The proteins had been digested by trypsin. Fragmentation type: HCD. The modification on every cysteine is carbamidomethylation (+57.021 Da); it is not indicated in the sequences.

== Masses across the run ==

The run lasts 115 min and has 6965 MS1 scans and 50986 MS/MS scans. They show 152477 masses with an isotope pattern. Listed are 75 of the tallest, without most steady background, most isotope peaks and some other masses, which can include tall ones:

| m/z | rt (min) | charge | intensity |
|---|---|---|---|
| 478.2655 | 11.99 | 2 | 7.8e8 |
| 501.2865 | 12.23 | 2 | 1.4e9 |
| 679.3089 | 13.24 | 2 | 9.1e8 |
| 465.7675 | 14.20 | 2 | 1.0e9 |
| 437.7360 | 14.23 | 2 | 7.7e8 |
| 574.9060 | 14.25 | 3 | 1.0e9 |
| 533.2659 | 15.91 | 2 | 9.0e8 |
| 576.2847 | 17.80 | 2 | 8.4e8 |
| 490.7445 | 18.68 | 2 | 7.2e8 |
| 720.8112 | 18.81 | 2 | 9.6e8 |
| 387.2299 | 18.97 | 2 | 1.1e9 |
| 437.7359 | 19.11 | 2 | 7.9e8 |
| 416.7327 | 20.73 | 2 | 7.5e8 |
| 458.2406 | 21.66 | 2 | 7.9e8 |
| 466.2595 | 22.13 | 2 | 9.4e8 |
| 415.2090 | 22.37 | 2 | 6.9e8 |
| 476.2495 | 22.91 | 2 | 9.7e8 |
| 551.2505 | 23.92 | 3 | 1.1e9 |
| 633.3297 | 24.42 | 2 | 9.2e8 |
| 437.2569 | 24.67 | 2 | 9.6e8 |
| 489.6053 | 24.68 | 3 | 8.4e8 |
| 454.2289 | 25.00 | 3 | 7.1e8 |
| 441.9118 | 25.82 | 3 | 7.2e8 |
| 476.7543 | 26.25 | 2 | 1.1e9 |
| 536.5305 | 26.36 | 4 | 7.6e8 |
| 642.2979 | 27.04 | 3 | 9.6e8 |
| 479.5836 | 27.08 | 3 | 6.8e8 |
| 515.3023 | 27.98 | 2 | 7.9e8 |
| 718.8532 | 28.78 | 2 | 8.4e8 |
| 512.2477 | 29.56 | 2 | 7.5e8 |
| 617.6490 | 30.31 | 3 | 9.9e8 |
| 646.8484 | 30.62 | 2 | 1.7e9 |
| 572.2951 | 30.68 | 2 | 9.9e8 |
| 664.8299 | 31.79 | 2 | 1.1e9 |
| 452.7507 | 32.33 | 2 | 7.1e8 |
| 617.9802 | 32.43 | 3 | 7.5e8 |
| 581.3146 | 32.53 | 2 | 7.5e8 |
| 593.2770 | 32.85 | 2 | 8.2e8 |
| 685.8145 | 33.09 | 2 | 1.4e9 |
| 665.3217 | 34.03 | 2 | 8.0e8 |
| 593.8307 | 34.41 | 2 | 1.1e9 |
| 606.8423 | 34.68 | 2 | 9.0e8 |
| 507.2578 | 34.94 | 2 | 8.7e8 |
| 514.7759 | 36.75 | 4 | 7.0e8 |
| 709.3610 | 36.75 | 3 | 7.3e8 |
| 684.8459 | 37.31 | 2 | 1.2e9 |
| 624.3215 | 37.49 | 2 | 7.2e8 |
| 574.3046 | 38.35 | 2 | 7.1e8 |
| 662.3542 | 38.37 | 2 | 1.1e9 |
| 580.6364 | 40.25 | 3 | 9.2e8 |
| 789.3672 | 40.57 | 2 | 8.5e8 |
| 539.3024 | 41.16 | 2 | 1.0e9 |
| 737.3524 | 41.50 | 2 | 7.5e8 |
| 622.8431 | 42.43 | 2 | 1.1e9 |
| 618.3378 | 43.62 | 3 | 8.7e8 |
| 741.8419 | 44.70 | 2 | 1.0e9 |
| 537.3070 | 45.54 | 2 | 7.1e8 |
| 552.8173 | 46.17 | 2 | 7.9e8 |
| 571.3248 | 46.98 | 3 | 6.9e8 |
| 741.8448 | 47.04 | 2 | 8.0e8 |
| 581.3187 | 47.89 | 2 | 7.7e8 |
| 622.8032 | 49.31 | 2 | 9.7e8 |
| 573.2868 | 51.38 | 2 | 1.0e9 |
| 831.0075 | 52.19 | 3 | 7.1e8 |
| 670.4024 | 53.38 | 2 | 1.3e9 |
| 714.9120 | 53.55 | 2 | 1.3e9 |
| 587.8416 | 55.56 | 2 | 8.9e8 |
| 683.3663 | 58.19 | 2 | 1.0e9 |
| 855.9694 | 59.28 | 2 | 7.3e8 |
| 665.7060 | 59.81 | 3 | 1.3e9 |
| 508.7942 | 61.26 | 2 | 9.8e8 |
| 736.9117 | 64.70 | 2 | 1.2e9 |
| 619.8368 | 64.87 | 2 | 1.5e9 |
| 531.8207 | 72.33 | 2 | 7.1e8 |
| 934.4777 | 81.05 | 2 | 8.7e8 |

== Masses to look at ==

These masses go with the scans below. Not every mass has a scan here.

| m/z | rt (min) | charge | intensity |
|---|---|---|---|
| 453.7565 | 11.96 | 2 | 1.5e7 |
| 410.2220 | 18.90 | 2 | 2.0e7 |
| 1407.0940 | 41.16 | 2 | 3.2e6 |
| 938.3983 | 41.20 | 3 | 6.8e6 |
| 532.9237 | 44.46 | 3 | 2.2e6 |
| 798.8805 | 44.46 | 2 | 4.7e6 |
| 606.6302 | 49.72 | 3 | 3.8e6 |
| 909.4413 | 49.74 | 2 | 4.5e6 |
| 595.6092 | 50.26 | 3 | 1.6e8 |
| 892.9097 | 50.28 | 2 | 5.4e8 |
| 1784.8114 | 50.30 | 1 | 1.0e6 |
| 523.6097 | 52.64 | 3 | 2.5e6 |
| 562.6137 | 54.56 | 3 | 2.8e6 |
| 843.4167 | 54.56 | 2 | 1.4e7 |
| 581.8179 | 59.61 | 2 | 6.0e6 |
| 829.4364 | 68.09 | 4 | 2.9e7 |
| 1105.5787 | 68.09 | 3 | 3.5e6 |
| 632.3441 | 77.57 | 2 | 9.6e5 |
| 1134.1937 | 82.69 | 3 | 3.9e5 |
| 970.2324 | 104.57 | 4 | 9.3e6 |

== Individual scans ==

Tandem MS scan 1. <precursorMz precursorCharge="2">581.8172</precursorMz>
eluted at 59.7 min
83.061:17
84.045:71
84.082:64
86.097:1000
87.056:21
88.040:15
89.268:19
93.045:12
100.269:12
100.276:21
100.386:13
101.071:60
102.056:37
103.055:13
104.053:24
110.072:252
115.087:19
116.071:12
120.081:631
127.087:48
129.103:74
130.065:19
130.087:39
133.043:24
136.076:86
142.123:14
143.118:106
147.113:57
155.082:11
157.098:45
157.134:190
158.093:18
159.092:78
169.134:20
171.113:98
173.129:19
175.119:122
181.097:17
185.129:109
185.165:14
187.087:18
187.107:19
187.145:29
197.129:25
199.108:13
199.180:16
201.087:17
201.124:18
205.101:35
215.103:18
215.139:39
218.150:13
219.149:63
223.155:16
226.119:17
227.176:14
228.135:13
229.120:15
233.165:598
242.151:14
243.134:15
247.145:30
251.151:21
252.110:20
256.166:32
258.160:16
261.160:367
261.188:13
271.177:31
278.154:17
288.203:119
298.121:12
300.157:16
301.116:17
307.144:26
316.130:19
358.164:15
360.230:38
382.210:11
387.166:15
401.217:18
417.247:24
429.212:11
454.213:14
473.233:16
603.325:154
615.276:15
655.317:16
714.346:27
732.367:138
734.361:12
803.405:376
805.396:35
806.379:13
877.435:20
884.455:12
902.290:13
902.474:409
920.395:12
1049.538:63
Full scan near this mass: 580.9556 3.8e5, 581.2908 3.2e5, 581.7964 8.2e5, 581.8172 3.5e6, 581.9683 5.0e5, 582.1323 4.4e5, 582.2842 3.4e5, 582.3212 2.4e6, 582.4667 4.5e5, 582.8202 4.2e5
Matched peaks:
175.119  y1 +R
288.203  y2 +L
417.247  y3 +E
603.325  y4 +W
732.367  y5 +E
803.405  y6 +A
902.474  y7 +V
1049.538  y8 +F
261.160  b2 +LF
360.230  b3 +V
158.093  y1-NH3
271.177  y2-NH3
884.455  y7-H2O
233.165  a2
143.118  int. VA-CO
171.113  int. VA
201.087  int. AE
215.139  int. EL-CO
219.149  int. FV-CO
243.134  int. EL
247.145  int. FV
298.121  int. EW-H2O
300.157  int. VAE
316.130  int. EW
387.166  int. AEW
429.212  int. WEL
84.045  immonium E-H2O
86.097  immonium L/I
102.056  immonium E
120.081  immonium F
159.092  immonium W
Top hit: LFVAEWELR
Reliability: high, 99%
Also possible: none found

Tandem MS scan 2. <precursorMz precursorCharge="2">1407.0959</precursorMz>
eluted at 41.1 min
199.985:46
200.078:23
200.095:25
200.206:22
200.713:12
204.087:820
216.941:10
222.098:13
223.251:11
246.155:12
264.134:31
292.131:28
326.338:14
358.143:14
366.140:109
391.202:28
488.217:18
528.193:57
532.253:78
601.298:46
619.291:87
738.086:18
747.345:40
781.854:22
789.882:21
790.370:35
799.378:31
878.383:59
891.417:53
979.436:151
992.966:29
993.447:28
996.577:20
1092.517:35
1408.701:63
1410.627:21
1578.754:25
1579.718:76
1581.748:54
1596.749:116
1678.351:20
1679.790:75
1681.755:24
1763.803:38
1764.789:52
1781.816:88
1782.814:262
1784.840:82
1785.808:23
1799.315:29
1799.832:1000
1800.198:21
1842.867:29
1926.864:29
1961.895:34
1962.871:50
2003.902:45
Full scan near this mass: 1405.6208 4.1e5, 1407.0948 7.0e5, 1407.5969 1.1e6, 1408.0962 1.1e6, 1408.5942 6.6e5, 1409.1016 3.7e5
Matched peaks:
532.253  y4
619.291  y5 +S
747.345  y6 +Q
878.383  y7 +M
979.436  y8 +T
1092.517  y9 +I
292.131  b2 +QY
391.202  b3 +V
488.217  b4-NH3
601.298  b5-NH3
264.134  a2
204.087  ox HexNAc
366.140  ox HexHexNAc
528.193  ox Hex2HexNAc
1596.749  Y0
1799.832  Y1
358.143  int. PME
Top hit: QYVN(HexNAc2Hex5)ITMQSPMER
Reliability: fairly high, 90%
Also possible: none found

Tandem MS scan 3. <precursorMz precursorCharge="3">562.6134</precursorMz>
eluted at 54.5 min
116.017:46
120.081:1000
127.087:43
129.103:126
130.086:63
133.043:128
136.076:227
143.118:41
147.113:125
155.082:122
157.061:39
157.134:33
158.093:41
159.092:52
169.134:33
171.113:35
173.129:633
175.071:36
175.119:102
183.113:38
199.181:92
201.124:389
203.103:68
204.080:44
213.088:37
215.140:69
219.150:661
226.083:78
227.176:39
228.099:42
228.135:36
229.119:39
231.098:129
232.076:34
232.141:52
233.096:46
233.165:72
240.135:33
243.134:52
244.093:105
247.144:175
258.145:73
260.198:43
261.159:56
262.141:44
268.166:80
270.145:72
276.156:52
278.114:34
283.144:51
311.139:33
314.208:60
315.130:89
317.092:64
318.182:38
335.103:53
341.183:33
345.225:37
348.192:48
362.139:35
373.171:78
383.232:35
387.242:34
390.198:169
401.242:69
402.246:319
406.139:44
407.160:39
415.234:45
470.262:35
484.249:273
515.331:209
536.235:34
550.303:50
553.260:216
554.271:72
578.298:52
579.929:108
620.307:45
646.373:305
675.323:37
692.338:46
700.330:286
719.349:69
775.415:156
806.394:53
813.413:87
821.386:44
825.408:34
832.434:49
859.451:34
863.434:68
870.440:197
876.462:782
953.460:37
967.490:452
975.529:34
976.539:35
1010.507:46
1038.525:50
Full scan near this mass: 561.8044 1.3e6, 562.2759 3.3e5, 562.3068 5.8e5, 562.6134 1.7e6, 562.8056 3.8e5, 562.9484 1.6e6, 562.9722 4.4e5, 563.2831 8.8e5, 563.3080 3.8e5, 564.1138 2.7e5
Matched peaks:
147.113  y1 +K
276.156  y2 +E
390.198  y3 +N
553.260  y4 +Y
700.330  y5 +F
813.413  y6 +L
870.440  y7 +G
967.490  y8 +P
484.249  y8++
1038.525  y9 +A
201.124  b2 +SL
314.208  b3 +I
401.242  b4 +S
719.349  b7 +SCA
129.103  y1-H2O
130.086  y1-NH3
258.145  y2-H2O
373.171  y3-NH3
536.235  y4-NH3
183.113  b2-H2O
383.232  b4-H2O
470.262  b5-H2O
173.129  a2
127.087  int. PG-CO
143.118  int. GL-CO
155.082  int. PG
157.061  int. SS-H2O
171.113  int. GL
175.071  int. SS
199.181  int. LI-CO
204.080  int. CA-CO
226.083  int. NE-H2O
227.176  int. LI
232.076  int. CA
233.165  int. LF-CO
244.093  int. NE
261.159  int. LF
268.166  int. PGL
278.114  int. YN
283.144  int. FY-CO
311.139  int. FY
317.092  int. SSC-H2O
318.182  int. GLF
335.103  int. SSC
406.139  int. SSCA
415.234  int. PGLF
578.298  int. PGLFY
692.338  int. PGLFYN
120.081  immonium F
133.043  immonium C(cam)
136.076  immonium Y
Top hit: SLISSCAPGLFYNEK
Reliability: high, 99%
Also possible: none found

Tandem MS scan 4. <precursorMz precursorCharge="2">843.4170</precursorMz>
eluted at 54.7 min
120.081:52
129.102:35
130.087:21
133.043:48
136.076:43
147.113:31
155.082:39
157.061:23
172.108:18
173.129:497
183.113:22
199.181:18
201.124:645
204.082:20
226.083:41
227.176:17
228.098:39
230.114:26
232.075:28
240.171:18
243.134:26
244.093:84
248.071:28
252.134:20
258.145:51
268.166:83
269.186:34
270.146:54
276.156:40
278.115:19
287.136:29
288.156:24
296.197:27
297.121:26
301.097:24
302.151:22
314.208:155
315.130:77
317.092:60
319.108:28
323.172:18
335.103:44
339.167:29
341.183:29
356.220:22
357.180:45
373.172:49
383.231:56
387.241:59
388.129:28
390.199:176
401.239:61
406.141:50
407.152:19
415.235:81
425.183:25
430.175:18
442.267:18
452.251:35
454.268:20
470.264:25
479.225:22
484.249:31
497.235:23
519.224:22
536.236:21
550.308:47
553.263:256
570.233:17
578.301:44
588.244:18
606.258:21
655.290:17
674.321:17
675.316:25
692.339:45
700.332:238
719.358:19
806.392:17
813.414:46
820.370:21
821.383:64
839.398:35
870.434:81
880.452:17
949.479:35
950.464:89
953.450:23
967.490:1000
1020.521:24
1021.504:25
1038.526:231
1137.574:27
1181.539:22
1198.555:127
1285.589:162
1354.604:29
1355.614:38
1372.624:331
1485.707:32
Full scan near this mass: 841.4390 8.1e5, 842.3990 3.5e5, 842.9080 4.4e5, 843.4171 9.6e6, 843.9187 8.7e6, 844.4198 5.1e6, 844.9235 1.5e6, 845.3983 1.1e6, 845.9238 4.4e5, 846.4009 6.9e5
The same neutral mass as scan 3, in a different charge state and at about the same time. The peaks in common include that scan's y3, y4, y5, y6, y7, y8, y8++ and y9.
Matched peaks:
147.113  y1 +K
276.156  y2 +E
390.199  y3 +N
553.263  y4 +Y
700.332  y5 +F
813.414  y6 +L
870.434  y7 +G
967.490  y8 +P
484.249  y8++
1038.526  y9 +A
1198.555  y10 +C
1285.589  y11 +S
1372.624  y12 +S
1485.707  y13 +I
201.124  b2 +SL
314.208  b3 +I
401.239  b4 +S
129.102  y1-H2O
130.087  y1-NH3
258.145  y2-H2O
373.172  y3-NH3
536.236  y4-NH3
949.479  y8-H2O
950.464  y8-NH3
1020.521  y9-H2O
1021.504  y9-NH3
1181.539  y10-NH3
1354.604  y12-H2O
183.113  b2-H2O
296.197  b3-H2O
383.231  b4-H2O
470.264  b5-H2O
173.129  a2
155.082  int. PG
199.181  int. LI-CO
204.082  int. CA-CO
226.083  int. NE-H2O
227.176  int. LI
232.075  int. CA
244.093  int. NE
248.071  int. SC
268.166  int. PGL
270.146  int. ISS-H2O
278.115  int. YN
288.156  int. ISS
301.097  int. SCA-H2O
317.092  int. SSC-H2O
319.108  int. SCA
335.103  int. SSC
406.141  int. SSCA
415.235  int. PGLF
425.183  int. FYN
578.301  int. PGLFY
692.339  int. PGLFYN
120.081  immonium F
133.043  immonium C(cam)
136.076  immonium Y
1355.614  y12-H2O M+1
Top hit: SLISSCAPGLFYNEK
Reliability: high, 99%
Also possible: none found

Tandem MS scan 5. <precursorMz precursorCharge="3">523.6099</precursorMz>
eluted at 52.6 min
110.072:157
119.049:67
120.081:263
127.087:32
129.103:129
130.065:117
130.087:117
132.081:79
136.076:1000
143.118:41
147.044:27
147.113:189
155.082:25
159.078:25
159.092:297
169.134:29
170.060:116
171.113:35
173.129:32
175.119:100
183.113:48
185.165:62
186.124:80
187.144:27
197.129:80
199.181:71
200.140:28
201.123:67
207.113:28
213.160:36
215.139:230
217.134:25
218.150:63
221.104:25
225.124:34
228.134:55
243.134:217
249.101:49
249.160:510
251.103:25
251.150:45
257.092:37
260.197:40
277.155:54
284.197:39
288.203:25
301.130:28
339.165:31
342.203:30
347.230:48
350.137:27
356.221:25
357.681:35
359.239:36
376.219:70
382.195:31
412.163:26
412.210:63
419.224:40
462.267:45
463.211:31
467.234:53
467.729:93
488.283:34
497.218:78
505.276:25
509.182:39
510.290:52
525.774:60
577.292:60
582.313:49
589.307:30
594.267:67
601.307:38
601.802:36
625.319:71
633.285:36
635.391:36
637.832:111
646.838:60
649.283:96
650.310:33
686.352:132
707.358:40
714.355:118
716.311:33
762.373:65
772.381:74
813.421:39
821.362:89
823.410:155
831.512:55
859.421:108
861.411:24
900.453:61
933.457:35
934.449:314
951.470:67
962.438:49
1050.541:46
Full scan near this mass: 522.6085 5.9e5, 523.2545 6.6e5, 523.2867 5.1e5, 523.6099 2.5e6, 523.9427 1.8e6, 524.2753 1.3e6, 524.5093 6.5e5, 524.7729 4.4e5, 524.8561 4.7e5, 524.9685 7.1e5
Matched peaks:
147.113  y1 +K
218.150  y2 +A
376.219  y4 +GT
686.352  y6 +YF
823.410  y7 +H
412.210  y7++
951.470  y8 +Q
1050.541  y9 +V
525.774  y9++
582.313  y10++ +L
646.838  y11++ +E
277.155  b2 +YI
129.103  y1-H2O
130.087  y1-NH3
200.140  y2-H2O
201.123  y2-NH3
505.276  y5-H2O
933.457  y8-H2O
934.449  y8-NH3
467.234  y8-H2O++
467.729  y8-NH3++
637.832  y11-H2O++
249.160  a2
159.078  int. GT
185.165  int. LV-CO
213.160  int. LV
215.139  int. IE-CO
225.124  int. IE-H2O
228.134  int. VQ
243.134  int. IE
301.130  int. HY
342.203  int. ELV
356.221  int. IEL
110.072  immonium H
120.081  immonium F
136.076  immonium Y
Top hit: YIELVQHYFGTAK
Reliability: high, 99%
Also possible: none found

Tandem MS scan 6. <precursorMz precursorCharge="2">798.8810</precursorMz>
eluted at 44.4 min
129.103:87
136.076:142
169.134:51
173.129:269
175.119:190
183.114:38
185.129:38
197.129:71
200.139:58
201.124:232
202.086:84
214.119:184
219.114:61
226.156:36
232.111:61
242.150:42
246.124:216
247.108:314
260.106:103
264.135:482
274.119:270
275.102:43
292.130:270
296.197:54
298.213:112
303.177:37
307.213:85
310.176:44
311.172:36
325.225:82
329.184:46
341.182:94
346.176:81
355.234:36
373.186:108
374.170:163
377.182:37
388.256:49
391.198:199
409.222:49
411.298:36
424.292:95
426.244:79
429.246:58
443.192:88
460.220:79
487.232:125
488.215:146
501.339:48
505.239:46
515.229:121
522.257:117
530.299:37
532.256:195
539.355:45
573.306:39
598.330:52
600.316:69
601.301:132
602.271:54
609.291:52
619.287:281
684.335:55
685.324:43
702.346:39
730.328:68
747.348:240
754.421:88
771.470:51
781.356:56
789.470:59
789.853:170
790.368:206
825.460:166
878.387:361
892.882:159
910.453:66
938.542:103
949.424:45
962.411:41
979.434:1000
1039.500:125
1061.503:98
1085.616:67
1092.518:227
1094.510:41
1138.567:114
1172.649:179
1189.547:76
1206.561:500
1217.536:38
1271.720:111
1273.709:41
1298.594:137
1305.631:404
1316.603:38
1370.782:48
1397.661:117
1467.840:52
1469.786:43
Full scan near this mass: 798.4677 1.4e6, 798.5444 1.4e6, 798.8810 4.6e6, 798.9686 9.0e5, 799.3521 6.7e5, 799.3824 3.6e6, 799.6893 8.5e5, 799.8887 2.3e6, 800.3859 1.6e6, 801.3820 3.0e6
Matched peaks:
175.119  y1 +R
532.256  y4 +PME
619.287  y5 +S
747.348  y6 +Q
878.387  y7 +M
979.434  y8 +T
1092.518  y9 +I
1206.561  y10 +N
1305.631  y11 +V
292.130  b2 +QY
391.198  b3 +V
505.239  b4 +N
515.229  y4-NH3
962.411  y8-NH3
274.119  b2-H2O
275.102  b2-NH3
373.186  b3-H2O
487.232  b4-H2O
488.215  b4-NH3
600.316  b5-H2O
601.301  b5-NH3
702.346  b6-NH3
264.135  a2
790.368  prec-NH3++
214.119  int. VN
232.111  int. MQ-CO
260.106  int. MQ
311.172  int. NIT-H2O
329.184  int. NIT
377.182  int. YVN
136.076  immonium Y
Top hit: QYVNITMQSPMER
Reliability: high, 99%
Also possible: none found
Likely co-fragmented peptide: TVVCVELSTSPDKY/2 at m/z 799.40, with b2 201.124, y2 310.176, b4 460.220, y4 522.257, y5 609.291, y8 910.453, y9 1039.500, y10 1138.567, y11 1298.594, y12 1397.661

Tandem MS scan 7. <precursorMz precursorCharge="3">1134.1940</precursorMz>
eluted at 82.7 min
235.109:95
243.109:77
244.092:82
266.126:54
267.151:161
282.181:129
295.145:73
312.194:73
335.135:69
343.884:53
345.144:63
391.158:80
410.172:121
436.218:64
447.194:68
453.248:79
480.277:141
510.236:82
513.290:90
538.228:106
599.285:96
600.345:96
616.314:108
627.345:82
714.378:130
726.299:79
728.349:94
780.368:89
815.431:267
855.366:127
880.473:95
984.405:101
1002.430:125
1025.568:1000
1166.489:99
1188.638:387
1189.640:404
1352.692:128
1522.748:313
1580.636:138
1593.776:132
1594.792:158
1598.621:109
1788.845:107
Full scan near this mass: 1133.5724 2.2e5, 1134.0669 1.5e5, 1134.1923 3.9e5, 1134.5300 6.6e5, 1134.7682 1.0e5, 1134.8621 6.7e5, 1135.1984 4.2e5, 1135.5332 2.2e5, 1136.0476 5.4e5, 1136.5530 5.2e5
Matched peaks:
480.277  y4
627.345  y5 +F
714.378  y6 +S
815.431  y7 +T
1025.568  y9 +PI
513.290  y9++
1188.638  y10 +Y
1522.748  y13 +GNY
1593.776  y14 +A
295.145  b2 +FF
410.172  b3 +D
538.228  b5 +GA
726.299  b7 +TS
1002.430  b9 +FE
855.366  b8-H2O
984.405  b9-H2O
267.151  a2
510.236  a5
235.109  int. SF
243.109  int. AGN
244.092  int. DGA
282.181  int. PIA
312.194  int. PIT
335.135  int. GNY
391.158  int. FDGA
453.248  int. PIAGN
1189.640  y10 M+1
1594.792  y14 M+1
Top hit: FFDGATSFEYSDTEPIAGNYYPITSFGYIK
Reliability: fairly high, 90%
Also possible: none found

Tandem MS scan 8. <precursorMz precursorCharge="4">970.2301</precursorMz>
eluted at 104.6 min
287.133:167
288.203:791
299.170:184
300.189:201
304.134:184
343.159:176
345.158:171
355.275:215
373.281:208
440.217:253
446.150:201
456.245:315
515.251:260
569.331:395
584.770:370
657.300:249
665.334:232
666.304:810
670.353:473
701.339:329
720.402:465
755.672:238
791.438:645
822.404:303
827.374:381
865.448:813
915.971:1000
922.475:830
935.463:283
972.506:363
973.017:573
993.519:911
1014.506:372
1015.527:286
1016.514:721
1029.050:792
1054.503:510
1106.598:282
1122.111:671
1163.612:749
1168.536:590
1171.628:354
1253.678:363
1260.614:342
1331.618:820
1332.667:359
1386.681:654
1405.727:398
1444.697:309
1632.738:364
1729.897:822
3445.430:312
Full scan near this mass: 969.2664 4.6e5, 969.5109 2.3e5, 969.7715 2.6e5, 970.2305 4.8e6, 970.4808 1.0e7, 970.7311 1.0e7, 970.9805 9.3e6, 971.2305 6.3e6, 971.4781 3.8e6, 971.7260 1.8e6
Matched peaks: no ion series assigned
Top hit: none found

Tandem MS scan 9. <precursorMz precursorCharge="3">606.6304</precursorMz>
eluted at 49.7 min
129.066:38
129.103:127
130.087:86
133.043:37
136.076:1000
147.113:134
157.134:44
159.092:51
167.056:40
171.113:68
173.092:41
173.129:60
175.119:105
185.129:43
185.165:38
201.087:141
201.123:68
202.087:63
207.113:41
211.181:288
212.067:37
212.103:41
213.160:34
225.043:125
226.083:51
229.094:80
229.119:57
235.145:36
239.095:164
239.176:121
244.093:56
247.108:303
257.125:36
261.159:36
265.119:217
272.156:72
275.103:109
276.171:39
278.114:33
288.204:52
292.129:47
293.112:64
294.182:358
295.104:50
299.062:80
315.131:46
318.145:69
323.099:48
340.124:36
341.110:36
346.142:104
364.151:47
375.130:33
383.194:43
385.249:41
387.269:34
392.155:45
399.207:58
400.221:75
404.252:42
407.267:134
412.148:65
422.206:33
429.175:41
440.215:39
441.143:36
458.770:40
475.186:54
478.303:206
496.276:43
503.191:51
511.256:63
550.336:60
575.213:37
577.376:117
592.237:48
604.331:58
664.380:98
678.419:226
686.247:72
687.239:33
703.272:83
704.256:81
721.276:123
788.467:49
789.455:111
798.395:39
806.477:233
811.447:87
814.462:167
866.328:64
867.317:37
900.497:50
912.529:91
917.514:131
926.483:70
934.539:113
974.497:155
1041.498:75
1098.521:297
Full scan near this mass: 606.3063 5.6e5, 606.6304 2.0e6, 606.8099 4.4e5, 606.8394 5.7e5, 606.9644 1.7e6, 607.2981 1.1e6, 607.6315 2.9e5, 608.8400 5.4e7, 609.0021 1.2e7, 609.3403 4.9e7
Matched peaks:
147.113  y1 +K
294.182  y2 +F
407.267  y3 +I
478.303  y4 +A
577.376  y5 +V
678.419  y6 +T
806.477  y7 +Q
934.539  y8 +Q
293.112  b2 +EY
364.151  b3 +A
721.276  b6 +ENN
129.103  y1-H2O
130.087  y1-NH3
276.171  y2-H2O
788.467  y7-H2O
789.455  y7-NH3
917.514  y8-NH3
458.770  y8-H2O++
275.103  b2-H2O
346.142  b3-H2O
475.186  b4-H2O
703.272  b6-H2O
704.256  b6-NH3
866.328  b7-H2O
867.317  b7-NH3
265.119  a2
157.134  int. AI-CO
171.113  int. VA
173.092  int. AE-CO
173.129  int. TV-CO
185.129  int. AI
201.087  int. AE
201.123  int. TV
226.083  int. EN-H2O
229.094  int. NN
244.093  int. EN
257.125  int. QQ
261.159  int. IF
278.114  int. NY
292.129  int. YQ
315.131  int. AEN
392.155  int. NNY
400.221  int. QTVA
429.175  int. AENN
136.076  immonium Y
Top hit: EYAENNYQQTVAIFK
Reliability: high, 99%
Also possible: none found

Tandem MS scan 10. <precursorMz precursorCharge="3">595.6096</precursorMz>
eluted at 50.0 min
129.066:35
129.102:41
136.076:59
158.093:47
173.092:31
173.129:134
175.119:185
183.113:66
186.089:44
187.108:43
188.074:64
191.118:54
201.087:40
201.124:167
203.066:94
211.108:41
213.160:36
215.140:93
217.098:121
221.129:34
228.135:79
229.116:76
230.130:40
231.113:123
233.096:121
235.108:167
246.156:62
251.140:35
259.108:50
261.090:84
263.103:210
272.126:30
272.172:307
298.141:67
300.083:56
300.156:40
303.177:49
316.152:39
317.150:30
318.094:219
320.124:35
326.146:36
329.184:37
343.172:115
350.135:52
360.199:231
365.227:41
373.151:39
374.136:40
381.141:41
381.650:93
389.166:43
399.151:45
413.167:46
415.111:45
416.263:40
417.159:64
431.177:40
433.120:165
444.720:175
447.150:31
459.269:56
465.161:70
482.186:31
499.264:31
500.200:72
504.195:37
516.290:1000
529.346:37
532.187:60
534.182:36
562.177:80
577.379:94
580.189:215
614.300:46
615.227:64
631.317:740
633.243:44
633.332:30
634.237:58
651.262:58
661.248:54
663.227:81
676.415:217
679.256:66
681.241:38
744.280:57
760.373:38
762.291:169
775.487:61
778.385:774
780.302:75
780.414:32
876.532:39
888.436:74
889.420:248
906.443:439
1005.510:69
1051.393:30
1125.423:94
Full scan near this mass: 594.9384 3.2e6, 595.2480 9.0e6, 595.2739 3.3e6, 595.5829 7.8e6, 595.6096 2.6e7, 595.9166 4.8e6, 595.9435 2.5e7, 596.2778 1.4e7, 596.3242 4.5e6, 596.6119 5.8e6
Matched peaks:
175.119  y1 +R
246.156  y2 +A
360.199  y3 +N
459.269  y4 +V
516.290  y5 +G
631.317  y6 +D
778.385  y7 +F
906.443  y8 +Q
1005.510  y9 +V
263.103  b2 +FD
350.135  b3 +S
465.161  b4 +D
580.189  b5 +D
679.256  b6 +V
780.302  b7 +T
158.093  y1-NH3
343.172  y3-NH3
499.264  y5-NH3
760.373  y7-H2O
888.436  y8-H2O
889.420  y8-NH3
444.720  y8-H2O++
447.150  b4-H2O
562.177  b5-H2O
661.248  b6-H2O
762.291  b7-H2O
235.108  a2
651.262  a6
173.129  int. VT-CO
183.113  int. VT-H2O
186.089  int. NA
201.124  int. VT
203.066  int. DS
228.135  int. VQ
272.126  int. DGV
298.141  int. DVT-H2O
300.083  int. DSD-H2O
316.152  int. DVT
318.094  int. DSD
320.124  int. FDG
329.184  int. TVQ
417.159  int. SDDV
431.177  int. DDVT
433.120  int. DSDD
Top hit: FDSDDVTVQFDGVNAR
Reliability: high, 99%
Also possible: none found

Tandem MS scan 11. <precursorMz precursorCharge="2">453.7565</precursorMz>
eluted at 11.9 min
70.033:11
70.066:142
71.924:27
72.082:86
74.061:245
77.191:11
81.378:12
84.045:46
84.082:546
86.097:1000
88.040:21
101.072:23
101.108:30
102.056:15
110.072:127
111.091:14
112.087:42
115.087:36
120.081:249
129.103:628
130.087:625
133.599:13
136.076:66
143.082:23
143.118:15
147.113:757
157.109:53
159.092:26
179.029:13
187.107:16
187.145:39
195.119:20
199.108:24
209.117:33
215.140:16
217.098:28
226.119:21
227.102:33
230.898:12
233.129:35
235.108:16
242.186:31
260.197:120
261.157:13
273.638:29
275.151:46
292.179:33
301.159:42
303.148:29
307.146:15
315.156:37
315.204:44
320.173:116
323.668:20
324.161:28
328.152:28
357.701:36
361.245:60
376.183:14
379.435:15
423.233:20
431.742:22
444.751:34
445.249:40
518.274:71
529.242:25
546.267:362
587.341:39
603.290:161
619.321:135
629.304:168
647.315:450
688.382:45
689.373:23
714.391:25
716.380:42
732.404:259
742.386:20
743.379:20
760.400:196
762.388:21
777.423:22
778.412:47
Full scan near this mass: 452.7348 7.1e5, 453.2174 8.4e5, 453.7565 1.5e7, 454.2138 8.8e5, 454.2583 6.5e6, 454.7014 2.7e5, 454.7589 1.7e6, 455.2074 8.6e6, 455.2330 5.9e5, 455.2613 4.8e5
Matched peaks:
147.113  y1 +K
260.197  y2 +L
361.245  y3 +T
587.341  y5 +PE
320.173  b2 +RY
546.267  b4 +PE
273.638  b4++
647.315  b5 +T
324.161  b5++
760.400  b6 +L
129.103  y1-H2O
130.087  y1-NH3
242.186  y2-H2O
303.148  b2-NH3
529.242  b4-NH3
629.304  b5-H2O
315.156  b5-H2O++
742.386  b6-H2O
743.379  b6-NH3
292.179  a2
518.274  a4
619.321  a5
732.404  a6
444.751  prec-H2O++
187.145  int. TL-CO
199.108  int. PE-CO
215.140  int. TL
227.102  int. PE
328.152  int. PET
70.066  immonium P
74.061  immonium T
84.045  immonium E-H2O
84.082  immonium K-NH3
86.097  immonium L/I
101.108  immonium K
102.056  immonium E
112.087  immonium R-NH3
136.076  immonium Y
Top hit: RYPETLK
Reliability: medium, 80%
Also possible: none found

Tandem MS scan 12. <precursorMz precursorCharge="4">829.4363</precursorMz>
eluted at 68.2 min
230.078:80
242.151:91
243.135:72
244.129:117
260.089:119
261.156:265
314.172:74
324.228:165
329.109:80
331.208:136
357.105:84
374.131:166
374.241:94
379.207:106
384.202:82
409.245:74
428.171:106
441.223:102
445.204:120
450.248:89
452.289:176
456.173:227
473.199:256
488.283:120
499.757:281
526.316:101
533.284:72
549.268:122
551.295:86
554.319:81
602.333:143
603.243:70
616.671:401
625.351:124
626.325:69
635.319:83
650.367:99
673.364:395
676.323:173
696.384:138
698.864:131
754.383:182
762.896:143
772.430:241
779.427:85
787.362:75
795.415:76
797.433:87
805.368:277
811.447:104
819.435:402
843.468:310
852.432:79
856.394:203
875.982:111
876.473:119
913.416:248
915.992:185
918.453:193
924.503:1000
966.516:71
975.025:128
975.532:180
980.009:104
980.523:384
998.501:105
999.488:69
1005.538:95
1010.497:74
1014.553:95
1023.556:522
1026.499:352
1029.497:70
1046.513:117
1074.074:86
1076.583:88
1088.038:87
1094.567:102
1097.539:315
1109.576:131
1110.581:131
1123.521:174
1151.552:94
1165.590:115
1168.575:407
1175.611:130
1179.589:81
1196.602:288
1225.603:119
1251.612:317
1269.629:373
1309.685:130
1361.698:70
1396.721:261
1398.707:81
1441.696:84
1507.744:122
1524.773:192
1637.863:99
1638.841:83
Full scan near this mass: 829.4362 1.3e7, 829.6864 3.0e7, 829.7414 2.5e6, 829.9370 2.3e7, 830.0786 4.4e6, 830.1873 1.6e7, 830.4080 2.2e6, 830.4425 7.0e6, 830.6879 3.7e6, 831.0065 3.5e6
Matched peaks:
261.156  y2 +NK
374.241  y3 +L
488.283  y4 +N
602.333  y5 +N
673.364  y6 +A
772.430  y7 +V
843.468  y8 +A
980.523  y9 +H
1109.576  y10 +E
1196.602  y11 +S
1309.685  y12 +L
1396.721  y13 +S
698.864  y13++
1524.773  y14 +Q
762.896  y14++
1637.863  y15 +L
819.435  y15++
875.982  y16++ +L
924.503  y17++ +P
616.671  y17+++
975.025  y18++ +T
1023.556  y19++ +P
1074.074  y20++ +T
260.089  b3 +SGD
374.131  b4 +N
473.199  b5 +V
856.394  b8 +FVH
913.416  b9 +G
1026.499  b10 +I
1097.539  b11 +A
549.268  b11++
1168.575  b12 +A
1269.629  b13 +T
635.319  b13++
244.129  y2-NH3
1179.589  y11-NH3
1507.744  y14-NH3
754.383  y14-NH3++
915.992  y17-NH3++
966.516  y18-NH3++
1014.553  y19-H2O++
357.105  b4-NH3
456.173  b5-NH3
603.243  b6-NH3
1151.552  b12-NH3
1251.612  b13-H2O
1094.567  b22-H2O++
445.204  a5
998.501  a10
230.078  int. DN
242.151  int. LQ
324.228  int. PLL
379.207  int. HGIA
384.202  int. FVH
409.245  int. PTPL
441.223  int. FVHG
452.289  int. PLLQ
975.532  y18++ M+1
1110.581  y10 M+1
Top hit: SGDNVFVHGIAATPTPLLQSLSEHAVANNLNK
Reliability: high, 99%
Also possible: none found

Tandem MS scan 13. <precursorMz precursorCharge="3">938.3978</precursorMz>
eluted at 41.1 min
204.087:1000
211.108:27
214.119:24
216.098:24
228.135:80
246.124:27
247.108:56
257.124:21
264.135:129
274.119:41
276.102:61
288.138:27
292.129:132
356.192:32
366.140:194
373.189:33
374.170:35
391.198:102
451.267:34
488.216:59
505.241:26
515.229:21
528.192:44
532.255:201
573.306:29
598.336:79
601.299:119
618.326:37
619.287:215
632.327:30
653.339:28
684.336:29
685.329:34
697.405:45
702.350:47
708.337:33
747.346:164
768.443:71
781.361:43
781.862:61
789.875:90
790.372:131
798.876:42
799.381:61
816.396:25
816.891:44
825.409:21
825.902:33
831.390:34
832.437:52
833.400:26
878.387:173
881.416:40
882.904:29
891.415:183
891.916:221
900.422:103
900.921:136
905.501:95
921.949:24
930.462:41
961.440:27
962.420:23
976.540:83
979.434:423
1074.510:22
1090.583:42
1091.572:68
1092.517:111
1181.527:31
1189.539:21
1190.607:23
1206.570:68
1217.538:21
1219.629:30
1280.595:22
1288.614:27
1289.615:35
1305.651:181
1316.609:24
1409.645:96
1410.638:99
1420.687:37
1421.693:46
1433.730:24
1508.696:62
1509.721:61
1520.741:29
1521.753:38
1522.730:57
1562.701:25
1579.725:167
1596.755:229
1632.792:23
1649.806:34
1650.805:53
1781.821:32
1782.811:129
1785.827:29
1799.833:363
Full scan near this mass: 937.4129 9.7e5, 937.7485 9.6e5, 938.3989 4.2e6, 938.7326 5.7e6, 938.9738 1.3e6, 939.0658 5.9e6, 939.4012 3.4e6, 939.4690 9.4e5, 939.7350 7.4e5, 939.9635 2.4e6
Matched peaks:
532.255  y4
619.287  y5 +S
747.346  y6 +Q
878.387  y7 +M
979.434  y8 +T
1092.517  y9 +I
1206.570  y10 +N
292.129  b2 +QY
391.198  b3 +V
505.241  b4 +N
618.326  b5 +I
515.229  y4-NH3
1074.510  y9-H2O
1189.539  y10-NH3
1288.614  y11-NH3
274.119  b2-H2O
373.189  b3-H2O
488.216  b4-NH3
601.299  b5-NH3
702.350  b6-NH3
961.440  b8-NH3
264.135  a2
204.087  ox HexNAc
366.140  ox HexHexNAc
528.192  ox Hex2HexNAc
798.876  Y0++
900.422  Y1++
1596.755  Y0
1799.833  Y1
214.119  int. VN
216.098  int. QS
228.135  int. NI
799.381  Y0++ M+1
900.921  Y1++ M+1
1289.615  y11-NH3 M+1
Top hit: QYVN(HexNAc2Hex5)ITMQSPMER
Reliability: fairly high, 90%
Also possible: none found

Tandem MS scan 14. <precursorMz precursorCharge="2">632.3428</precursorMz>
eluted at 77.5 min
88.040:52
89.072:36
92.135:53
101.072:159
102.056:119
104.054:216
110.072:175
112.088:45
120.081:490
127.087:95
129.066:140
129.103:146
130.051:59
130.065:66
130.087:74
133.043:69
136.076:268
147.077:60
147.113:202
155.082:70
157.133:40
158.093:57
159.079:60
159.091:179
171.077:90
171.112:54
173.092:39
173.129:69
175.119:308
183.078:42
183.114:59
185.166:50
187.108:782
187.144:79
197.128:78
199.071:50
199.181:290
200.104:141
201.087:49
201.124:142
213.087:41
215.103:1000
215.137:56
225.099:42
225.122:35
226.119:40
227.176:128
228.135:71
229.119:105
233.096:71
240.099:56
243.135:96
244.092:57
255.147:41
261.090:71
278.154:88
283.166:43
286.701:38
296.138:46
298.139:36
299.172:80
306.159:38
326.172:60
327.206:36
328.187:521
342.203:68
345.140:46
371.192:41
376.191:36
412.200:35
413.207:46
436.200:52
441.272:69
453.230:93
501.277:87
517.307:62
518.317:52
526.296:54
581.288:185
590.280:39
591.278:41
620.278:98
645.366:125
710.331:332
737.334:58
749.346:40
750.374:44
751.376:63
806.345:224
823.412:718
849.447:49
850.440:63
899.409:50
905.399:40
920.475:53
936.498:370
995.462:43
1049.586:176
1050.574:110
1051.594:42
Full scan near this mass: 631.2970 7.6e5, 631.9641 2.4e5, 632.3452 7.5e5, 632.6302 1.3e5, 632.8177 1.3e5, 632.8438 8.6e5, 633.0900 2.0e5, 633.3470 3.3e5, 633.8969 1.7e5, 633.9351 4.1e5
Matched peaks:
175.119  y1 +R
306.159  y2 +M
453.230  y3 +F
581.288  y4 +Q
710.331  y5 +E
823.412  y6 +L
936.498  y7 +I
1049.586  y8 +L
215.103  b2 +DV
328.187  b3 +L
441.272  b4 +I
158.093  y1-NH3
436.200  y3-NH3
88.040  a1
187.108  a2
199.181  int. LI-CO
215.137  int. LE-CO
225.122  int. LE-H2O
227.176  int. LI
243.135  int. LE
371.192  int. LEQ
101.072  immonium Q
102.056  immonium E
104.054  immonium M
112.088  immonium R-NH3
120.081  immonium F
Top hit: DVLILEQFMR
Reliability: high, 99%
Also possible: none found

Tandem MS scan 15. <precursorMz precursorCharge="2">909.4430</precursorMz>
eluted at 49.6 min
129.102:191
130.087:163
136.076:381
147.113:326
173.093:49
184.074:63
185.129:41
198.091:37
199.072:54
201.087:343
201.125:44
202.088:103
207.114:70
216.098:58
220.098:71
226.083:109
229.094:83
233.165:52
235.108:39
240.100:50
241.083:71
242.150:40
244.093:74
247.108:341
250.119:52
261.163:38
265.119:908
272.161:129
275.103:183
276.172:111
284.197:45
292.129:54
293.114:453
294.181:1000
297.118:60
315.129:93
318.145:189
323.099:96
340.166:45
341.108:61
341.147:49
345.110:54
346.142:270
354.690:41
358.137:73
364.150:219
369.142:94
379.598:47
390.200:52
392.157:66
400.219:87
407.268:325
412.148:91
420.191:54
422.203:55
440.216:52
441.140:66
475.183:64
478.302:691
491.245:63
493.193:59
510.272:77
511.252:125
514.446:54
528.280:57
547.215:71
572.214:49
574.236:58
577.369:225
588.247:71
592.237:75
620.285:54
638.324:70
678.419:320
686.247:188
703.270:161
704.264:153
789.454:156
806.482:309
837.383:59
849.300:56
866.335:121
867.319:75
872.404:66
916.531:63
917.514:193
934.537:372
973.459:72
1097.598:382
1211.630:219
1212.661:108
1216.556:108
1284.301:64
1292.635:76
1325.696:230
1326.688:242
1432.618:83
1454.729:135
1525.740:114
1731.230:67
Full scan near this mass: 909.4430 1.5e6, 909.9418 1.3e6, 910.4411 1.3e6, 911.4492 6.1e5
The same neutral mass as scan 9, in a different charge state and at about the same time. Recurring here: that scan's y1, y2, y3, y4, y5, y6, y7 and y8.
Matched peaks:
147.113  y1 +K
294.181  y2 +F
407.268  y3 +I
478.302  y4 +A
577.369  y5 +V
678.419  y6 +T
806.482  y7 +Q
934.537  y8 +Q
1097.598  y9 +Y
1325.696  y11 +NN
1454.729  y12 +E
293.114  b2 +EY
364.150  b3 +A
493.193  b4 +E
129.102  y1-H2O
130.087  y1-NH3
276.172  y2-H2O
789.454  y7-NH3
916.531  y8-H2O
917.514  y8-NH3
275.103  b2-H2O
346.142  b3-H2O
475.183  b4-H2O
703.270  b6-H2O
866.335  b7-H2O
867.319  b7-NH3
265.119  a2
173.093  int. AE-CO
185.129  int. AI
201.087  int. AE
201.125  int. TV
207.114  int. YA-CO
216.098  int. EN-CO
226.083  int. EN-H2O
229.094  int. NN
235.108  int. YA
244.093  int. EN
272.161  int. TVA
284.197  int. VAI
292.129  int. YQ
297.118  int. AEN-H2O
315.129  int. AEN
358.137  int. ENN
392.157  int. NNY
400.219  int. QTVA
420.191  int. YQQ
136.076  immonium Y
1326.688  y11 M+1
Top hit: EYAENNYQQTVAIFK
Reliability: high, 99%
Also possible: none found

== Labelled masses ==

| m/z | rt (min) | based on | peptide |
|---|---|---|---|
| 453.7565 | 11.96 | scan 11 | RYPETLK (uncertain) |
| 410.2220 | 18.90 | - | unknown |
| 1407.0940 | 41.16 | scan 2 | QYVN(HexNAc2Hex5)ITMQSPMER |
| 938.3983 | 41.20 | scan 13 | QYVN(HexNAc2Hex5)ITMQSPMER |
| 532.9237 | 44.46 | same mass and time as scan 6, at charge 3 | QYVNITMQSPMER |
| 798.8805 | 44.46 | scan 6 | QYVNITMQSPMER |
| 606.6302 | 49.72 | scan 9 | EYAENNYQQTVAIFK |
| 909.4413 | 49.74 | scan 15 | EYAENNYQQTVAIFK |
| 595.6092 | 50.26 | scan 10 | FDSDDVTVQFDGVNAR |
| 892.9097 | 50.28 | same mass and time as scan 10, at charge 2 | FDSDDVTVQFDGVNAR |
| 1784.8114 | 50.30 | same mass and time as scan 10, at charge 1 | FDSDDVTVQFDGVNAR |
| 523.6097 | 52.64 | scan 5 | YIELVQHYFGTAK |
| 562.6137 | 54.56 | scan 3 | SLISSCAPGLFYNEK |
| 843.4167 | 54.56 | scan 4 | SLISSCAPGLFYNEK |
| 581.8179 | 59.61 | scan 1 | LFVAEWELR |
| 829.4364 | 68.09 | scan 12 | SGDNVFVHGIAATPTPLLQSLSEHAVANNLNK |
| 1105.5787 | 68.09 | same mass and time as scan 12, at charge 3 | SGDNVFVHGIAATPTPLLQSLSEHAVANNLNK |
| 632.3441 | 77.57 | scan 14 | DVLILEQFMR |
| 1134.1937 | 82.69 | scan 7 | FFDGATSFEYSDTEPIAGNYYPITSFGYIK |
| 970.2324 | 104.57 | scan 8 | unknown |